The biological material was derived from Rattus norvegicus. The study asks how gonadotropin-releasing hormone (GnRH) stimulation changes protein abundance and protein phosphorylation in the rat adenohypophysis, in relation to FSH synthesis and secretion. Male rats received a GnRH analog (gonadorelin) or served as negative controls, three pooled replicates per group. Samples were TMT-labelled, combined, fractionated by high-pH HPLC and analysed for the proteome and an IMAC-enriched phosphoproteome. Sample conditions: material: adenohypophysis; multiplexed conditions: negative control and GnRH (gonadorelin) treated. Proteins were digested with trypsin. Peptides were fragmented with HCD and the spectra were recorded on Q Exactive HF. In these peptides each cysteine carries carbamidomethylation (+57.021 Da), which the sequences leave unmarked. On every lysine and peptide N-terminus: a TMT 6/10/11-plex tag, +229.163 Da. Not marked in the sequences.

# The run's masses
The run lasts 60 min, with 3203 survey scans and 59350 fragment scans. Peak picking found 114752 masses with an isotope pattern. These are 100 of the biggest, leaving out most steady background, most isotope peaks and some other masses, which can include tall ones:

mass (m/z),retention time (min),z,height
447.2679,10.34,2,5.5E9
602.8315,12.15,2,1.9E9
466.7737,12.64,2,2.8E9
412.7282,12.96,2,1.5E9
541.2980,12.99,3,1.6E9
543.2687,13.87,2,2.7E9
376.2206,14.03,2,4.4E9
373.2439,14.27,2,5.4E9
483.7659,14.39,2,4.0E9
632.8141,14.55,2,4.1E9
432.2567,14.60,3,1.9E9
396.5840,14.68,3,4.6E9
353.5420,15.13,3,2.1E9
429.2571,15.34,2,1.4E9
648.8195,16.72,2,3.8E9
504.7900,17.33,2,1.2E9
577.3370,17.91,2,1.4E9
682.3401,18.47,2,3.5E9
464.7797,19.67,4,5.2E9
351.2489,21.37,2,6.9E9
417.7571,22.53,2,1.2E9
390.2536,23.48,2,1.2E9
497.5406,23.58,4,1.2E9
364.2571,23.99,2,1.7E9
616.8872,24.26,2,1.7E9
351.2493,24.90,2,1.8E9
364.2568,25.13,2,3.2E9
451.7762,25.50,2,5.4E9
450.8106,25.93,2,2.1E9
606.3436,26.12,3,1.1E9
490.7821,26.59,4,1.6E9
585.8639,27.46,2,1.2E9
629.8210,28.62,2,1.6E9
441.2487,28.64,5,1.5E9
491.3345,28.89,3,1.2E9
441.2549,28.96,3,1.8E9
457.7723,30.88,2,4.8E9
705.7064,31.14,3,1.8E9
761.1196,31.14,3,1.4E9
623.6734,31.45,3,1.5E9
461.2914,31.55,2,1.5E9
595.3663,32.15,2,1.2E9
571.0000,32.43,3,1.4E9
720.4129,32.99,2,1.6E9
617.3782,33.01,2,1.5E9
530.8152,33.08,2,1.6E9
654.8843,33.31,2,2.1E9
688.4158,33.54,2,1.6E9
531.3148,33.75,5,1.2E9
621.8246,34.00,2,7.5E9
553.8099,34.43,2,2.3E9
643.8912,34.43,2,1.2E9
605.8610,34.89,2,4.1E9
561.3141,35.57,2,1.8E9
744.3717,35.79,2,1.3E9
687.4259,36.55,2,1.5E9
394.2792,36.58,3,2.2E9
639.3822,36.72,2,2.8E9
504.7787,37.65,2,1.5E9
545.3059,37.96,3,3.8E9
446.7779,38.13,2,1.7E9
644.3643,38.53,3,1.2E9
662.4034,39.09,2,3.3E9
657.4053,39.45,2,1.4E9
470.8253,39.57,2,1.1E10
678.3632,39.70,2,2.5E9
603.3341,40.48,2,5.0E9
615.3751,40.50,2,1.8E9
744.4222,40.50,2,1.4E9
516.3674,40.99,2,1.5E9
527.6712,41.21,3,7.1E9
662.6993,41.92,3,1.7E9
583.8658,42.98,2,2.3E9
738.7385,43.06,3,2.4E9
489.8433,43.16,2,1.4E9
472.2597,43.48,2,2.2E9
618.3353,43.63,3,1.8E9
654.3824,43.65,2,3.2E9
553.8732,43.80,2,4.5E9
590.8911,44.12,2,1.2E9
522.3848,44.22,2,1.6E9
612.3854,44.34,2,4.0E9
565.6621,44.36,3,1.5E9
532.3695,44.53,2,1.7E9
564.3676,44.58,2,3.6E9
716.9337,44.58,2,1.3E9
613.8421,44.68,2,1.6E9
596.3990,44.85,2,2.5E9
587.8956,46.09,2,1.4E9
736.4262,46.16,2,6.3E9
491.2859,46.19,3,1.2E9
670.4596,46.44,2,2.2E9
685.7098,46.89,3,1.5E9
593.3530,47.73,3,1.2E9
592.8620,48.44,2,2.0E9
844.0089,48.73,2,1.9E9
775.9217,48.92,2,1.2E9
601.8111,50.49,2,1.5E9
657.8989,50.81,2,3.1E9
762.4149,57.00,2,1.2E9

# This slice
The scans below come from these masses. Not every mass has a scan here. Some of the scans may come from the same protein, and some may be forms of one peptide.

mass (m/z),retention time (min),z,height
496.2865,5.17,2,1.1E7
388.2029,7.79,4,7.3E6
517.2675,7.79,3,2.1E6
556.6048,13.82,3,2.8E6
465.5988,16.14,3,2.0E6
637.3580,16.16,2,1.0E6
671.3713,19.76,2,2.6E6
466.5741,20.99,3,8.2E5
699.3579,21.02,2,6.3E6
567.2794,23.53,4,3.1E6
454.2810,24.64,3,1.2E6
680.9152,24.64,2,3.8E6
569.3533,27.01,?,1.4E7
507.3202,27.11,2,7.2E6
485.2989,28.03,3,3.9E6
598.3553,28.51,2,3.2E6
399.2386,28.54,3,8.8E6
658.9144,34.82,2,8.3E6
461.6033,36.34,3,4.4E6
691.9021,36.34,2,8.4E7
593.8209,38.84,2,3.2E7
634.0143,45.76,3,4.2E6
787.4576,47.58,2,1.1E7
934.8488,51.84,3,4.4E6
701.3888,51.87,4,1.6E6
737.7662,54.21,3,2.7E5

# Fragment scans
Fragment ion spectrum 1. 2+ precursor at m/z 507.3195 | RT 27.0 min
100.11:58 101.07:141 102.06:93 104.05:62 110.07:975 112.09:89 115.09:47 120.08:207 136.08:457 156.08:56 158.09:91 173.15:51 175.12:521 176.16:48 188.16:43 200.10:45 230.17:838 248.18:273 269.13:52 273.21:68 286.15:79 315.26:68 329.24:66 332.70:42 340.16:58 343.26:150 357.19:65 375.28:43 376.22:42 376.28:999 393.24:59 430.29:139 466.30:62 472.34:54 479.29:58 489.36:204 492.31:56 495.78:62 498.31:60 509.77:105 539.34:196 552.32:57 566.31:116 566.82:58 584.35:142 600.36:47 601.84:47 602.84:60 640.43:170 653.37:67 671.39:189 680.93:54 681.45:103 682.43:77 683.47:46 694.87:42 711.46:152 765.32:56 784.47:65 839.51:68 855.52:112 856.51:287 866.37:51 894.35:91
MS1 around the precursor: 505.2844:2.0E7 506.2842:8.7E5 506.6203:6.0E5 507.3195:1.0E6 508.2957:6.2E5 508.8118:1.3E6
Labelled peaks:
y1 175.12
y5 584.35
y6 671.39
b1 343.26
b2 430.29
b4 640.43
b5 711.46
b6 839.51
y1-NH3 158.09
y2-NH3 286.15
y3-NH3 357.19
y6-H2O 653.37
a1 315.26
a5 683.47
precursor-H2O²⁺ 498.31
immonium Q 101.07
immonium R-NH3 112.09
tag ion 230.17
Proposed sequence: LSPLAQR
Confidence: fair

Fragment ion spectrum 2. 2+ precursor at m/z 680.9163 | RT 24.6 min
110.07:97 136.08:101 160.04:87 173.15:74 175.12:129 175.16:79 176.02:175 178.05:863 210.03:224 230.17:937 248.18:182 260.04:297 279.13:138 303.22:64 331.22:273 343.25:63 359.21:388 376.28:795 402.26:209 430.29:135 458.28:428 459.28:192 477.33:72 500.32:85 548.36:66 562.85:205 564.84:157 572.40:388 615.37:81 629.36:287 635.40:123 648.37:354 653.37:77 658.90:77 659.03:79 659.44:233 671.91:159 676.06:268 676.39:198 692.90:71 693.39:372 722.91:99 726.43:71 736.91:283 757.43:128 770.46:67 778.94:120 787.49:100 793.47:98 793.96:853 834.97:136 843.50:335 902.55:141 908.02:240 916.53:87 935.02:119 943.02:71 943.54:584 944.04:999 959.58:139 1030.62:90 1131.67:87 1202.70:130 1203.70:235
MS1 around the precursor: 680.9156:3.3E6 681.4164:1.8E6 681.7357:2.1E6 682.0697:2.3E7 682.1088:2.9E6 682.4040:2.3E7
Labelled peaks:
y1 376.28
y2 477.33
y3 548.36
y4 635.40
y7 902.55
y8 959.58
y9 1030.62
b1 331.22
b2 402.26
b3 459.28
b6 726.43
y6-H2O 787.49
a1 303.22
precursor-H2O²⁺ 671.91
tag ion 230.17
Proposed sequence: TAGPGLSATK
Confidence: firm

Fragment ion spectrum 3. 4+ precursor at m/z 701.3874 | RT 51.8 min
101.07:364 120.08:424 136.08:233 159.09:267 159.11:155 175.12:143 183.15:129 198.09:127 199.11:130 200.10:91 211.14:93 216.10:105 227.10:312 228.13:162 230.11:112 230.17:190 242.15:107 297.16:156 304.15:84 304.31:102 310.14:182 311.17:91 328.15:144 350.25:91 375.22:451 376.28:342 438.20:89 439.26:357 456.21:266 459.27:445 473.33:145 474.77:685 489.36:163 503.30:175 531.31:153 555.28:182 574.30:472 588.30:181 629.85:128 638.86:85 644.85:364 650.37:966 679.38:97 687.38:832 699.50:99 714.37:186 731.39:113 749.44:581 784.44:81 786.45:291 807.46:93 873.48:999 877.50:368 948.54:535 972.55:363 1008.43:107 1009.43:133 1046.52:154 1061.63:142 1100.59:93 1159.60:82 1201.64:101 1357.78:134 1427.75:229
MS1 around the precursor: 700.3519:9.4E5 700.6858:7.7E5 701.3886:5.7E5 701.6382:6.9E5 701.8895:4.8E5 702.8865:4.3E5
Labelled peaks:
y1 175.12
y4 459.27
y5 574.30
y6 687.38
y7 786.45
y8 873.48
y9 972.55
y11 1201.64
y13 1427.75
y13²⁺ 714.37
b3 503.30
b4 650.37
b5 749.44
b6 877.50
b7 948.54
b8 1061.63
b11-H2O 1357.78
int QS-H2O 198.09
int PE-CO 199.11
int QA 200.10
int QS 216.10
int PE 227.10
int VQ 228.13
int TQ 230.11
int LQ 242.15
int PET-H2O 310.14
int PET 328.15
int PETQ 456.21
int PETQV 555.28
immonium Q 101.07
immonium F 120.08
tag ion 230.17
Proposed sequence: TATFVQALQSVPETQVSVLDNGLR
Confidence: firm

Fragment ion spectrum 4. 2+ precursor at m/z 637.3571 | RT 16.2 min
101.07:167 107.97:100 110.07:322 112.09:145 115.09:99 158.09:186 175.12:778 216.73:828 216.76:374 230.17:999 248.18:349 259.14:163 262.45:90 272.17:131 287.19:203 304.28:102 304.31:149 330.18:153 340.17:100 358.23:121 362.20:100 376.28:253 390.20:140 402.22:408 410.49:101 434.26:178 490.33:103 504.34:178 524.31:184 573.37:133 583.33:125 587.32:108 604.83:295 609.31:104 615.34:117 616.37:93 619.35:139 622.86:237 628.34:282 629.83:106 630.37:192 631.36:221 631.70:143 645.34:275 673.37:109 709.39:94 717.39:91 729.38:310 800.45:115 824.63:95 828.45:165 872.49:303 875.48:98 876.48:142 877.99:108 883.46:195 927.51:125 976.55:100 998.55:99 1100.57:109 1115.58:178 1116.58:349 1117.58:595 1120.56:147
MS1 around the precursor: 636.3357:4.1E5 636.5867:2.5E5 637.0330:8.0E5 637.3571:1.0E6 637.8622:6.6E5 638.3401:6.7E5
Labelled peaks:
y1 175.12
y8 872.49
b1 287.19
b2 402.22
b5 729.38
b6 828.45
b7 927.51
b8 998.55
y1-NH3 158.09
y2-NH3 259.14
y3-NH3 330.18
a6 800.45
precursor-H2O²⁺ 628.34
immonium Q 101.07
immonium R-NH3 112.09
tag ion 230.17
Proposed sequence: GDAQQVVATR
Confidence: good

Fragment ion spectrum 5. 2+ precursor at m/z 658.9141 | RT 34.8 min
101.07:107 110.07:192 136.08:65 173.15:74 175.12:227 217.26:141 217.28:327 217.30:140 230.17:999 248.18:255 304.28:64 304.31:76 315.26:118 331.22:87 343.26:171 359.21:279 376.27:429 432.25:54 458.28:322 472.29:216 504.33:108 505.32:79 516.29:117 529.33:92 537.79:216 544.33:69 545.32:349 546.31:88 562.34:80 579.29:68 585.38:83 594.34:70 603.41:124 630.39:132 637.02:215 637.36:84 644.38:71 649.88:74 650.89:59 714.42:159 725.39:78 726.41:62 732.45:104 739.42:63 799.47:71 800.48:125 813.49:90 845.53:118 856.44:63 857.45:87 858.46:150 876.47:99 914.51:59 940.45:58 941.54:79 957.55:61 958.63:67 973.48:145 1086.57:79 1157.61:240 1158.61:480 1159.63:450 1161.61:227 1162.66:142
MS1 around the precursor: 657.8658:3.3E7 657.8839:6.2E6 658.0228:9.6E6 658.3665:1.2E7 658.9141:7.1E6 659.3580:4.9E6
Labelled peaks:
y1 376.27
y2 504.33
y3 603.41
y4 732.45
y5 845.53
b1 359.21
b2 472.29
b3 585.38
b4 714.42
b5 813.49
b6 941.54
a1 331.22
immonium Q 101.07
tag ion 230.17
Proposed sequence: EIIEVQK
Confidence: firm

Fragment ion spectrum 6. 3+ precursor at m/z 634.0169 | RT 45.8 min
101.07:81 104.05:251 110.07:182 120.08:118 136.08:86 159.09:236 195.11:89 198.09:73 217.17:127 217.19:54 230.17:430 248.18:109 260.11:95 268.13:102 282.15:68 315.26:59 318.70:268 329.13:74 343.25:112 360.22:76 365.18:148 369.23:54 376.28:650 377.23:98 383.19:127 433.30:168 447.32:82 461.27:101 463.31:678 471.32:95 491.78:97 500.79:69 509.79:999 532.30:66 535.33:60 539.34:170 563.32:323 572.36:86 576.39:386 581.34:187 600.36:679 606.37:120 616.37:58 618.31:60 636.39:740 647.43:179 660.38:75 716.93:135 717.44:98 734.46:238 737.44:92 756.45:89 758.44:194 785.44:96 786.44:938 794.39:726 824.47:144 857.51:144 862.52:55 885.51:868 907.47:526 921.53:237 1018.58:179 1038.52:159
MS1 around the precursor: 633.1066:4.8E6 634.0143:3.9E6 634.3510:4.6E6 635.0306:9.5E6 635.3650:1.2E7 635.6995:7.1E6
Labelled peaks:
y1 376.28
y2 463.31
y3 576.39
y4 647.43
y5 734.46
y6 862.52
b3 532.30
b5 794.39
b6 907.47
b7 1038.52
y5-NH3 717.44
immonium Q 101.07
immonium M 104.05
immonium F 120.08
tag ion 230.17
Proposed sequence: SQSFDIMQSAISK
Confidence: firm

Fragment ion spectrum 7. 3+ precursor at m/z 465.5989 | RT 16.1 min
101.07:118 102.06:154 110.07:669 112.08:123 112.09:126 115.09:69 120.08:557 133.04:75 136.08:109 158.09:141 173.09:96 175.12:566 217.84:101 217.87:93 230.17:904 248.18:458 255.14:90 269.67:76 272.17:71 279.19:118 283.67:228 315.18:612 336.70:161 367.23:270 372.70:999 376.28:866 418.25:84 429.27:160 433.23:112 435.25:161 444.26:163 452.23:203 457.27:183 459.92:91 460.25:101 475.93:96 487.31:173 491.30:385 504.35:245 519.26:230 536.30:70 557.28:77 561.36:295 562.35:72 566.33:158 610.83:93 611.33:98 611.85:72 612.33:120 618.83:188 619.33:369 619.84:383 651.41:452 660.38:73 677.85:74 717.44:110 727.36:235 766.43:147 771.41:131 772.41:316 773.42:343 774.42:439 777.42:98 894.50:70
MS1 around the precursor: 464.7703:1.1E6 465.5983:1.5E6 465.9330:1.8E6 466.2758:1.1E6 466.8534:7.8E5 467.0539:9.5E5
Labelled peaks:
y1 376.28
y3 651.41
y4 766.43
b3²⁺ 315.18
b4²⁺ 372.70
y2-NH3 487.31
b3-NH3 612.33
b4-NH3 727.36
precursor-NH3³⁺ 459.92
immonium Q 101.07
immonium R-NH3 112.09
immonium F 120.08
tag ion 230.17
precursor-NH3³⁺ isotope 460.25
Proposed sequence: RQDDFQK
Confidence: good

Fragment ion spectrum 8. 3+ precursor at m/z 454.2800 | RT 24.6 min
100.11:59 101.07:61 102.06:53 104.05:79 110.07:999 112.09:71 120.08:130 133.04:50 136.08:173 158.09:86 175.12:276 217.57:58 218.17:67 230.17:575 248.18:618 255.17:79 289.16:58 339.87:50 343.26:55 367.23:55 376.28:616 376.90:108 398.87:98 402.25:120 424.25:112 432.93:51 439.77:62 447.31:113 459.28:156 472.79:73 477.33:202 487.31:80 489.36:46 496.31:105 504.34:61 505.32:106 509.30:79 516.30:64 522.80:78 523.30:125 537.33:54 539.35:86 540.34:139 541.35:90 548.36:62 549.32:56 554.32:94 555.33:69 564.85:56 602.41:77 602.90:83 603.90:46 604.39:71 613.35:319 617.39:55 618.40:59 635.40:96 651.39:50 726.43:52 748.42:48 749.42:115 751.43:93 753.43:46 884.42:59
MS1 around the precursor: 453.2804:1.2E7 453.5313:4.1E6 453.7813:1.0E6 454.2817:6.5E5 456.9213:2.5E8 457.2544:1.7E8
The same neutral mass as scan 2, in a different charge state and at about the same time. The peaks in common include that scan's b3, b6, y1, y2, y3 and y4.
Labelled peaks:
y1 376.28
y2 477.33
y3 548.36
y4 635.40
b3 459.28
b5 613.35
b6 726.43
y4-H2O 617.39
tag ion 230.17
Proposed sequence: TAGPGLSATK
Confidence: firm

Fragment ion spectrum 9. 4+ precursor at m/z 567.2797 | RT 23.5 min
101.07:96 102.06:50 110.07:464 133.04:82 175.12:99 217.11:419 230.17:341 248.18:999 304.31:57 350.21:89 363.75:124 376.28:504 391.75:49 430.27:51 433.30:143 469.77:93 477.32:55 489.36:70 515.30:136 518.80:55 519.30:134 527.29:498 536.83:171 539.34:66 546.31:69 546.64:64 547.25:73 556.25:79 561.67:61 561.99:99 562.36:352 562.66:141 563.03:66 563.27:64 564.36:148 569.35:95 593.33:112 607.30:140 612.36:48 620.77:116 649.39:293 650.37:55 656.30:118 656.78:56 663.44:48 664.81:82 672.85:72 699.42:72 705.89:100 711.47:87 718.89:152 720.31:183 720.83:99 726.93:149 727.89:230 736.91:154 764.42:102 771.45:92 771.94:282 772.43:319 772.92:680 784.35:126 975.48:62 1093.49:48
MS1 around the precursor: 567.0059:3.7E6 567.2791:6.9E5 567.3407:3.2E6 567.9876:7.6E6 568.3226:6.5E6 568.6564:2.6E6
Labelled peaks:
y1 376.28
y2 562.36
y3 699.42
y3²⁺ 350.21
b6²⁺ 556.25
b7²⁺ 620.77
b8²⁺ 656.30
b9²⁺ 720.31
b10²⁺ 784.35
b6-H2O 1093.49
b6-H2O²⁺ 547.25
precursor-NH3⁴⁺ 563.03
immonium Q 101.07
immonium E 102.06
immonium H 110.07
immonium C(cam) 133.04
tag ion 230.17
precursor-NH3⁴⁺ isotope 563.27
Proposed sequence: RFEECCEAQQHWK
Confidence: firm

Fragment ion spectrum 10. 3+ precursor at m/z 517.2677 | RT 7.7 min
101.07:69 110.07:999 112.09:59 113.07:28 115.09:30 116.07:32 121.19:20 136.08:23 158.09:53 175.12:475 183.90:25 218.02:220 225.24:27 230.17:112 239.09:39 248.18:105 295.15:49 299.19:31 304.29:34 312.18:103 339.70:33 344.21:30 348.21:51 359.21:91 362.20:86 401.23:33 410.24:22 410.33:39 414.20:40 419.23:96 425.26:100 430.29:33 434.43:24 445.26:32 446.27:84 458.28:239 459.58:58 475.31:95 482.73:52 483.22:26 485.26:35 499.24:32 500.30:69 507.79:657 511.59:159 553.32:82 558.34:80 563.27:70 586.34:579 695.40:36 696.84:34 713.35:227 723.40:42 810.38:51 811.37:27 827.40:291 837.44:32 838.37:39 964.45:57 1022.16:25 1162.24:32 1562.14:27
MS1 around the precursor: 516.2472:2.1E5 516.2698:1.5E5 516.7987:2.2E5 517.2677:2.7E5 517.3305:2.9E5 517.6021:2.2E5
Labelled peaks:
y1 175.12
y2 312.18
y3 425.26
y4 553.32
y5 713.35
y6 827.40
y6²⁺ 414.20
y7 964.45
y7²⁺ 482.73
b1 359.21
b2 458.28
b3 586.34
b4 723.40
b4²⁺ 362.20
b5 837.44
b5²⁺ 419.23
b6²⁺ 499.24
b7²⁺ 563.27
y1-NH3 158.09
y2-NH3 295.15
y6-NH3 810.38
a3 558.34
a4 695.40
precursor-NH3³⁺ 511.59
immonium Q 101.07
immonium H 110.07
immonium R-NH3 112.09
tag ion 230.17
Proposed sequence: EVQHNCQLHR
Confidence: firm

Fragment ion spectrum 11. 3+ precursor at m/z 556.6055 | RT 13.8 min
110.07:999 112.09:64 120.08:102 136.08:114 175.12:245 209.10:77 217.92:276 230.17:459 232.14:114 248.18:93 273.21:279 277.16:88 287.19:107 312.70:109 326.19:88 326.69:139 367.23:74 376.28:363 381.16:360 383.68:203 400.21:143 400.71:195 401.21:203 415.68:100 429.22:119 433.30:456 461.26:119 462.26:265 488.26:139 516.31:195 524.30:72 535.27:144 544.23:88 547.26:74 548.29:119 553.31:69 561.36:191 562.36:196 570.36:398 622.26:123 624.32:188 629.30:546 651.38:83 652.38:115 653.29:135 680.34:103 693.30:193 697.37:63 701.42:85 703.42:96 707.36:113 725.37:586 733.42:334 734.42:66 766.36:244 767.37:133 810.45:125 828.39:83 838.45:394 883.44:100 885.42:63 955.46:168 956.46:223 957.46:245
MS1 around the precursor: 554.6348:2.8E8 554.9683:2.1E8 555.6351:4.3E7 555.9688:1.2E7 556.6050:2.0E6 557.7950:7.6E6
Labelled peaks:
y1 175.12
y5 622.26
y6 693.30
y7²⁺ 415.68
b1 287.19
b3 461.26
b4 624.32
b5 725.37
b6 838.45
b7²⁺ 488.26
y4-CH4SO 429.22
y6-CH4SO 629.30
y7-CH4SO 766.36
y7-CH4SO²⁺ 383.68
b5-H2O 707.36
a5 697.37
immonium H 110.07
immonium R-NH3 112.09
immonium Y 136.08
tag ion 230.17
Proposed sequence: GSSYTIHAEGNM(+15.99)R
Confidence: firm

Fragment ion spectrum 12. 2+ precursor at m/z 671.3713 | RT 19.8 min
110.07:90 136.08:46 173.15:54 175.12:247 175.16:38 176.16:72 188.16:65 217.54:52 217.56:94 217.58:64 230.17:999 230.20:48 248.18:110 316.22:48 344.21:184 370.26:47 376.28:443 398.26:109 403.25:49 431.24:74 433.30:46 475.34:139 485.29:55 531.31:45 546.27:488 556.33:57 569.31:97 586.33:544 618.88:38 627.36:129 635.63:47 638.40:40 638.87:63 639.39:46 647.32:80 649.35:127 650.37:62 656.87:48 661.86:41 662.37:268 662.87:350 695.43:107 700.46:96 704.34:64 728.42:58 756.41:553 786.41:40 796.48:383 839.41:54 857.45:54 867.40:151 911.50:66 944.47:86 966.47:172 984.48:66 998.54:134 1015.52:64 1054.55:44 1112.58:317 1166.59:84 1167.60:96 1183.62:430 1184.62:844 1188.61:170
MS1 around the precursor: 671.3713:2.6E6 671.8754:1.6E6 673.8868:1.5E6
Labelled peaks:
y1 376.28
y2 475.34
y3 638.40
y4 695.43
y5 796.48
y6 911.50
y7 998.54
b1 344.21
b2 431.24
b3 546.27
b4 647.32
b5 704.34
b6 867.40
b7 966.47
a1 316.22
a2 403.25
a6 839.41
precursor-H2O²⁺ 662.37
precursor-NH3²⁺ 662.87
immonium Y 136.08
tag ion 230.17
Proposed sequence: NSDTGYVK
Confidence: good

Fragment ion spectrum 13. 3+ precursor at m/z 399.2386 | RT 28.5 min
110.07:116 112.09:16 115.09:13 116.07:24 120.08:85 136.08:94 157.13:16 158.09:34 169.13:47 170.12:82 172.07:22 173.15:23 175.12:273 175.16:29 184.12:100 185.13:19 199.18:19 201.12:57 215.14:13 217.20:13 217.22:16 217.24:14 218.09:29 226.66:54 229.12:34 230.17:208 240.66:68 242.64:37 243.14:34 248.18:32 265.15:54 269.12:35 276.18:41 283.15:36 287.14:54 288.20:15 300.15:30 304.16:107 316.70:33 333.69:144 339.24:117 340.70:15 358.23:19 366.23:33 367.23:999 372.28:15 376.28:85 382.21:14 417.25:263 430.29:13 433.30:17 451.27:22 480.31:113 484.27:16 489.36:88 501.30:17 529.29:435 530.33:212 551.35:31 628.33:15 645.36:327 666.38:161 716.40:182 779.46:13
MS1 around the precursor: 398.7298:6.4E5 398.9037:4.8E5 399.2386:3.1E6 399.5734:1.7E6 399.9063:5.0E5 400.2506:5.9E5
Labelled peaks:
y1 175.12
y2 304.16
y3 417.25
y4 530.33
y5 645.36
y6 716.40
b1 367.23
b1²⁺ 184.12
b2 480.31
b2²⁺ 240.66
b3 551.35
b3²⁺ 276.18
b4 666.38
b4²⁺ 333.69
b5 779.46
y1-NH3 158.09
y2-NH3 287.14
y5-NH3 628.33
a1 339.24
int IA-CO 157.13
int IA 185.13
int DI-CO 201.12
int IE-CO 215.14
int DI 229.12
int IE 243.14
int IAD 300.15
immonium H 110.07
immonium R-NH3 112.09
tag ion 230.17
Proposed sequence: HIADIIER
Confidence: firm

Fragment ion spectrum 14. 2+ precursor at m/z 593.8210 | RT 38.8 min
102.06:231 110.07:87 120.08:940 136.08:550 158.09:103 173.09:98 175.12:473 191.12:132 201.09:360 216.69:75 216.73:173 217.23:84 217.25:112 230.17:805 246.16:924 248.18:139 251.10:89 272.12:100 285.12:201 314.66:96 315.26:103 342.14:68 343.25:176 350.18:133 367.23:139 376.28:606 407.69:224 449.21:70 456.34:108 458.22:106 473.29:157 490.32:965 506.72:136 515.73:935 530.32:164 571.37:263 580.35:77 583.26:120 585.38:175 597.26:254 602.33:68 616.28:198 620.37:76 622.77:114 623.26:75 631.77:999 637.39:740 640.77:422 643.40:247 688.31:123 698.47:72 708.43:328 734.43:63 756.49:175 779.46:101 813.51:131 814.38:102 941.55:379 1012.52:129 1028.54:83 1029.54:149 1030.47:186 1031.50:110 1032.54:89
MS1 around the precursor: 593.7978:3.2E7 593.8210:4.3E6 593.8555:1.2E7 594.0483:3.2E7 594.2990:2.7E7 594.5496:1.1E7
Labelled peaks:
y1 175.12
y4 616.28
b1 343.25
b2 456.34
b3 571.37
b4 734.43
b6 1012.52
y1-NH3 158.09
a1 315.26
immonium Y 136.08
tag ion 230.17
Proposed sequence: LLDYYDR
Confidence: good
Further peaks fit a co-eluting peptide: HM(+15.99)NADTDYSIAEAAFNK [z=4] - y1 376.28, y2 490.32, y3 637.39, y4 708.43, y5 779.46, b5 814.38

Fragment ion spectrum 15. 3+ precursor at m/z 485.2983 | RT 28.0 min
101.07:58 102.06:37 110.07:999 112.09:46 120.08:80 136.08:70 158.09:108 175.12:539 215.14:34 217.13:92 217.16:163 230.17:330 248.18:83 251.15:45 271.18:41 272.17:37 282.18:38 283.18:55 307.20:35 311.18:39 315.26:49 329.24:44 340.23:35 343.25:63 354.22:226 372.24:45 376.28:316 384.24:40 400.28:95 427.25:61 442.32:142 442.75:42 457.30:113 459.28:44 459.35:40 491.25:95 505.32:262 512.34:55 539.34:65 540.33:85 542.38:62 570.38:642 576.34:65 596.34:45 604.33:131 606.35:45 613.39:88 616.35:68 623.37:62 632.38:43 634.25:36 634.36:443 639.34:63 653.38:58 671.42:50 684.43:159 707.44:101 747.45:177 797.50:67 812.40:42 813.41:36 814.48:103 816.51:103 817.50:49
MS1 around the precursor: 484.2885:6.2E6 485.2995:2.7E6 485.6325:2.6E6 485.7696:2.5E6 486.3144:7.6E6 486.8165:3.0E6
Labelled peaks:
y1 376.28
y2 505.32
y3 634.36
y4 747.45
y5²⁺ 442.75
b1 343.25
b2 442.32
b3 570.38
b4 707.44
b4²⁺ 354.22
y3-H2O 616.35
a1 315.26
a3 542.38
int HL 251.15
immonium Q 101.07
immonium E 102.06
immonium H 110.07
tag ion 230.17
Proposed sequence: IVQHLEEK
Confidence: firm

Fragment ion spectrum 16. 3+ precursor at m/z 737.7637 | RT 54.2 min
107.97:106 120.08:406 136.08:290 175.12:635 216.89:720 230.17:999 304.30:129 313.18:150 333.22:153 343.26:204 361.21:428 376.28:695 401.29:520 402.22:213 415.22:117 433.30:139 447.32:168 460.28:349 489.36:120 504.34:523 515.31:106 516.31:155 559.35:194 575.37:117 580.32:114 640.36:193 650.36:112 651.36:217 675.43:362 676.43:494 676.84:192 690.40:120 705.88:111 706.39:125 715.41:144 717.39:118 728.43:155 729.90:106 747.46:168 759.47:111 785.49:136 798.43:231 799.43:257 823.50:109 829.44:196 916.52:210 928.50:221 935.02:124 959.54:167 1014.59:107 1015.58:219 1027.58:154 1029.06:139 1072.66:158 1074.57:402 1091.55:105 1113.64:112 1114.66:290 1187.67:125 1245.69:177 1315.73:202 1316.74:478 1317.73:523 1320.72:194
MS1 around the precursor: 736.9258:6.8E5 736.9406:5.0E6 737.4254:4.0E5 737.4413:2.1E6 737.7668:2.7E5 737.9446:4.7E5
Labelled peaks: no assignments
Proposed sequence: unidentified
Part of the spectrum fits: MVVSIAEDLLR [z=2] - y1 175.12, y3 401.29, y4 516.31, b7 959.54, y9 1015.58, b8 1074.57

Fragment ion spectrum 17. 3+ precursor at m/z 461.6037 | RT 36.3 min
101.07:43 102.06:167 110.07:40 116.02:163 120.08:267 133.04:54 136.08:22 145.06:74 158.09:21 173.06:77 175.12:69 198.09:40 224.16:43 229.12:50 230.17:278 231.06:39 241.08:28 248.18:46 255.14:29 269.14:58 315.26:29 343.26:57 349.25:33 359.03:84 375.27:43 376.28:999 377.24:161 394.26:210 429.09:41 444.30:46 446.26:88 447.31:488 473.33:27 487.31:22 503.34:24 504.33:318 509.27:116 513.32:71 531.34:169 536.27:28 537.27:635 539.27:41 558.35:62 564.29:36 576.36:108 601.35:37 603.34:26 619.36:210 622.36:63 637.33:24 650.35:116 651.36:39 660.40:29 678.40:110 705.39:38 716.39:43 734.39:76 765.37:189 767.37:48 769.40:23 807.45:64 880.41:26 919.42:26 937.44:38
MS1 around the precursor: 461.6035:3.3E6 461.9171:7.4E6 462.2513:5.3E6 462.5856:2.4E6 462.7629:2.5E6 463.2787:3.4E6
Labelled peaks:
y1 376.28
y2 447.31
y2²⁺ 224.16
y3 576.36
y4 705.39
b1 343.26
b2 444.30
b3 531.34
b4 678.40
b5 807.45
y3-H2O 558.35
b3-H2O 513.32
b4-H2O 660.40
a1 315.26
a3 503.34
immonium E 102.06
immonium F 120.08
tag ion 230.17
Proposed sequence: ITSFEEAK
Confidence: firm

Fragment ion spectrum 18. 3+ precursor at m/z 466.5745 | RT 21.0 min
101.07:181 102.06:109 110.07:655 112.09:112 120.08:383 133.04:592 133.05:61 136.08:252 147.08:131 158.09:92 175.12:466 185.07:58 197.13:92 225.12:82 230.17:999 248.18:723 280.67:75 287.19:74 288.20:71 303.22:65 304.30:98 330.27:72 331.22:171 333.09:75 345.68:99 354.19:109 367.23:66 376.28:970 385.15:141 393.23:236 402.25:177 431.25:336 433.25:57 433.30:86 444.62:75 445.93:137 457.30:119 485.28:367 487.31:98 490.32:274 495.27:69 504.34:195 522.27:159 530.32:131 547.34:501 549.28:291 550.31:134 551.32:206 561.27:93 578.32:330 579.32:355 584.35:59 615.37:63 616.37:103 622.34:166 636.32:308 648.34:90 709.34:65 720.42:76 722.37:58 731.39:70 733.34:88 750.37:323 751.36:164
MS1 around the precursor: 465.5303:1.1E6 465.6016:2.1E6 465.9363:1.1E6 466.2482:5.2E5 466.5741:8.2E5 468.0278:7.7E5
Labelled peaks:
y1 175.12
y2 288.20
y3 402.25
y4 549.28
y5 648.34
b1 393.23
b2 522.27
b3 636.32
b4 750.37
y1-NH3 158.09
y4-CH4SO 485.28
y5-CH4SO 584.35
b4-NH3 733.34
a4 722.37
immonium E 102.06
immonium R-NH3 112.09
immonium Y 136.08
tag ion 230.17
Proposed sequence: YENNVM(+15.99)NIR
Confidence: firm

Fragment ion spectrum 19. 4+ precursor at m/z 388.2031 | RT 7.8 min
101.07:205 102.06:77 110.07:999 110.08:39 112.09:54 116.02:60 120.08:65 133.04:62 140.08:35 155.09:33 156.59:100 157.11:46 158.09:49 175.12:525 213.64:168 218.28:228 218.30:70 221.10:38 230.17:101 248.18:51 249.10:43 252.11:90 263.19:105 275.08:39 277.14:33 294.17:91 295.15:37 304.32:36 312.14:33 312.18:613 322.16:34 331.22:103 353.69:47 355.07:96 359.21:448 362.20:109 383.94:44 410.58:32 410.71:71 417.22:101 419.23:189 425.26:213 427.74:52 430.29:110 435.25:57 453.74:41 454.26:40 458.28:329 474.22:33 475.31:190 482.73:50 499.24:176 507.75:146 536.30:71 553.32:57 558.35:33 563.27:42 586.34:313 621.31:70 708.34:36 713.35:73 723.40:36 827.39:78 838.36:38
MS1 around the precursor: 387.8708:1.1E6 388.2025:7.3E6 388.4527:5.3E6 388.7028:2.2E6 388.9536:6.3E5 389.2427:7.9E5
Same neutral mass as scan 10, in a different charge state and at about the same time. The peaks in common include scan 10's b7²⁺, y1, y2, y3, y4, y5, y6 and y7²⁺.
Labelled peaks:
y1 175.12
y2 312.18
y2²⁺ 156.59
y3 425.26
y4 553.32
y5 713.35
y6 827.39
y7²⁺ 482.73
y7³⁺ 322.16
b1 359.21
b2 458.28
b3 586.34
b4 723.40
b4²⁺ 362.20
b5²⁺ 419.23
b6²⁺ 499.24
b7²⁺ 563.27
y1-H2O 157.11
y1-NH3 158.09
y2-H2O 294.17
y2-NH3 295.15
y4-NH3 536.30
y7-NH3²⁺ 474.22
b4-NH3²⁺ 353.69
b5-NH3²⁺ 410.71
a1 331.22
a2 430.29
a3 558.35
precursor-NH3⁴⁺ 383.94
int HN 252.11
int NC 275.08
immonium Q 101.07
immonium E 102.06
immonium H 110.07
immonium R-NH3 112.09
immonium C(cam) 133.04
tag ion 230.17
Proposed sequence: EVQHNCQLHR
Confidence: firm

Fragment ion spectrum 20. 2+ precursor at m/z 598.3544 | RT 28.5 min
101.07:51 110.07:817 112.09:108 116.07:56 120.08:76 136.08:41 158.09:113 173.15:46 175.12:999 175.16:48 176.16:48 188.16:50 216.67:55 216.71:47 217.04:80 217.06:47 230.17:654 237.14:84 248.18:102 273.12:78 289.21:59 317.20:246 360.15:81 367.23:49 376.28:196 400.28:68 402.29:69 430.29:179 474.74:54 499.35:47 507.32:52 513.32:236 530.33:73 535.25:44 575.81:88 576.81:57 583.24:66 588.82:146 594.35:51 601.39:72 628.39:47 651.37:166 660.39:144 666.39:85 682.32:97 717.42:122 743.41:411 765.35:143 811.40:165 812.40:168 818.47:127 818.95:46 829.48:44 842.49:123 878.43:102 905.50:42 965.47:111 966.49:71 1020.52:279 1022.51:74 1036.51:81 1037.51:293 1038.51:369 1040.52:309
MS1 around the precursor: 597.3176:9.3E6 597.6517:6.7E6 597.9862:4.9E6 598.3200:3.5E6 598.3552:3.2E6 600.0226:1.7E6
Same neutral mass as scan 13, at another charge and at about the same time. Recurring here: that scan's b1, b4, y1 and y4.
Labelled peaks:
y1 175.12
y4 530.33
y7 829.48
b1 367.23
b4 666.39
y1-NH3 158.09
immonium H 110.07
immonium R-NH3 112.09
tag ion 230.17
Proposed sequence: HIADIIER
Confidence: good

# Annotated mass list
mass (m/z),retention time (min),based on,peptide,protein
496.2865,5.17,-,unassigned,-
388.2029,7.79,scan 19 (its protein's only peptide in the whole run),EVQHNCQLHR,Gulp1 (rests on one peptide)
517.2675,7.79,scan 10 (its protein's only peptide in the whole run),EVQHNCQLHR,Gulp1 (rests on one peptide)
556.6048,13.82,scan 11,GSSYTIHAEGNM(+15.99)R,Acsf3
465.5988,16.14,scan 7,RQDDFQK,Tex10
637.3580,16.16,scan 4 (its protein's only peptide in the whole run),GDAQQVVATR,Itpkb (rests on one peptide)
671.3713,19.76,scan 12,NSDTGYVK,Appl2
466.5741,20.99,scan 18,YENNVM(+15.99)NIR,Ppp3ca (or a close relative)
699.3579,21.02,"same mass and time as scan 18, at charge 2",YENNVM(+15.99)NIR,Ppp3ca (or a close relative)
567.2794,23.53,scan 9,RFEECCEAQQHWK,Ttc39a
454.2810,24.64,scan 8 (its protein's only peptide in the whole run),TAGPGLSATK,C2h3orf33 (rests on one peptide)
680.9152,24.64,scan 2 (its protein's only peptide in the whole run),TAGPGLSATK,C2h3orf33 (rests on one peptide)
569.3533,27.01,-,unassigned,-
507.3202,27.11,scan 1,LSPLAQR (uncertain),"Acsf3, if the peptide is right"
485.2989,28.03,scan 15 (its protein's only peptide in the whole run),IVQHLEEK,Mtg1 (rests on one peptide)
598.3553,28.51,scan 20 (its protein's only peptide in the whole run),HIADIIER,Ift70b (rests on one peptide)
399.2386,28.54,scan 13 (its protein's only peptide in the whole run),HIADIIER,Ift70b (rests on one peptide)
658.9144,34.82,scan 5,EIIEVQK,Appl2
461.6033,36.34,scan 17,ITSFEEAK,Ppp3ca
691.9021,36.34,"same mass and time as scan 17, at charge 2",ITSFEEAK,Ppp3ca
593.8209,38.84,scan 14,LLDYYDR,Acsf3
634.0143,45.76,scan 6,SQSFDIMQSAISK,Tex10
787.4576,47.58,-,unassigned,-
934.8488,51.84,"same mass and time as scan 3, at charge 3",TATFVQALQSVPETQVSVLDNGLR,Uqcrc1
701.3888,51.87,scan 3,TATFVQALQSVPETQVSVLDNGLR,Uqcrc1
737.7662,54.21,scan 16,unassigned,-

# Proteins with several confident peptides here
- Scans 5 and 12: 2 peptides of DCC-interacting protein 13-beta (Appl2, B4F779). These scans cover residues 419-426 and 612-618 of its 662 residues.
- Scans 6 and 7: 2 peptides of Testis expressed gene 10 (Predicted) (Tex10, A6KJF4). These scans cover residues 7-13 and 747-759 of its 929 residues.
- Scans 11 and 14: 2 peptides of Acyl-CoA synthetase family member 3 (Acsf3, D3ZUX7). These scans cover residues 383-389 and 479-491 of its 666 residues. Scan 1 may belong here too.
- Scans 17 and 18: 2 peptides of Protein phosphatase 3 catalytic subunit alpha (Ppp3ca, P63329). These scans cover residues 324-332 and 467-474 of its 521 residues. 1 of the peptides could also come from a close relative.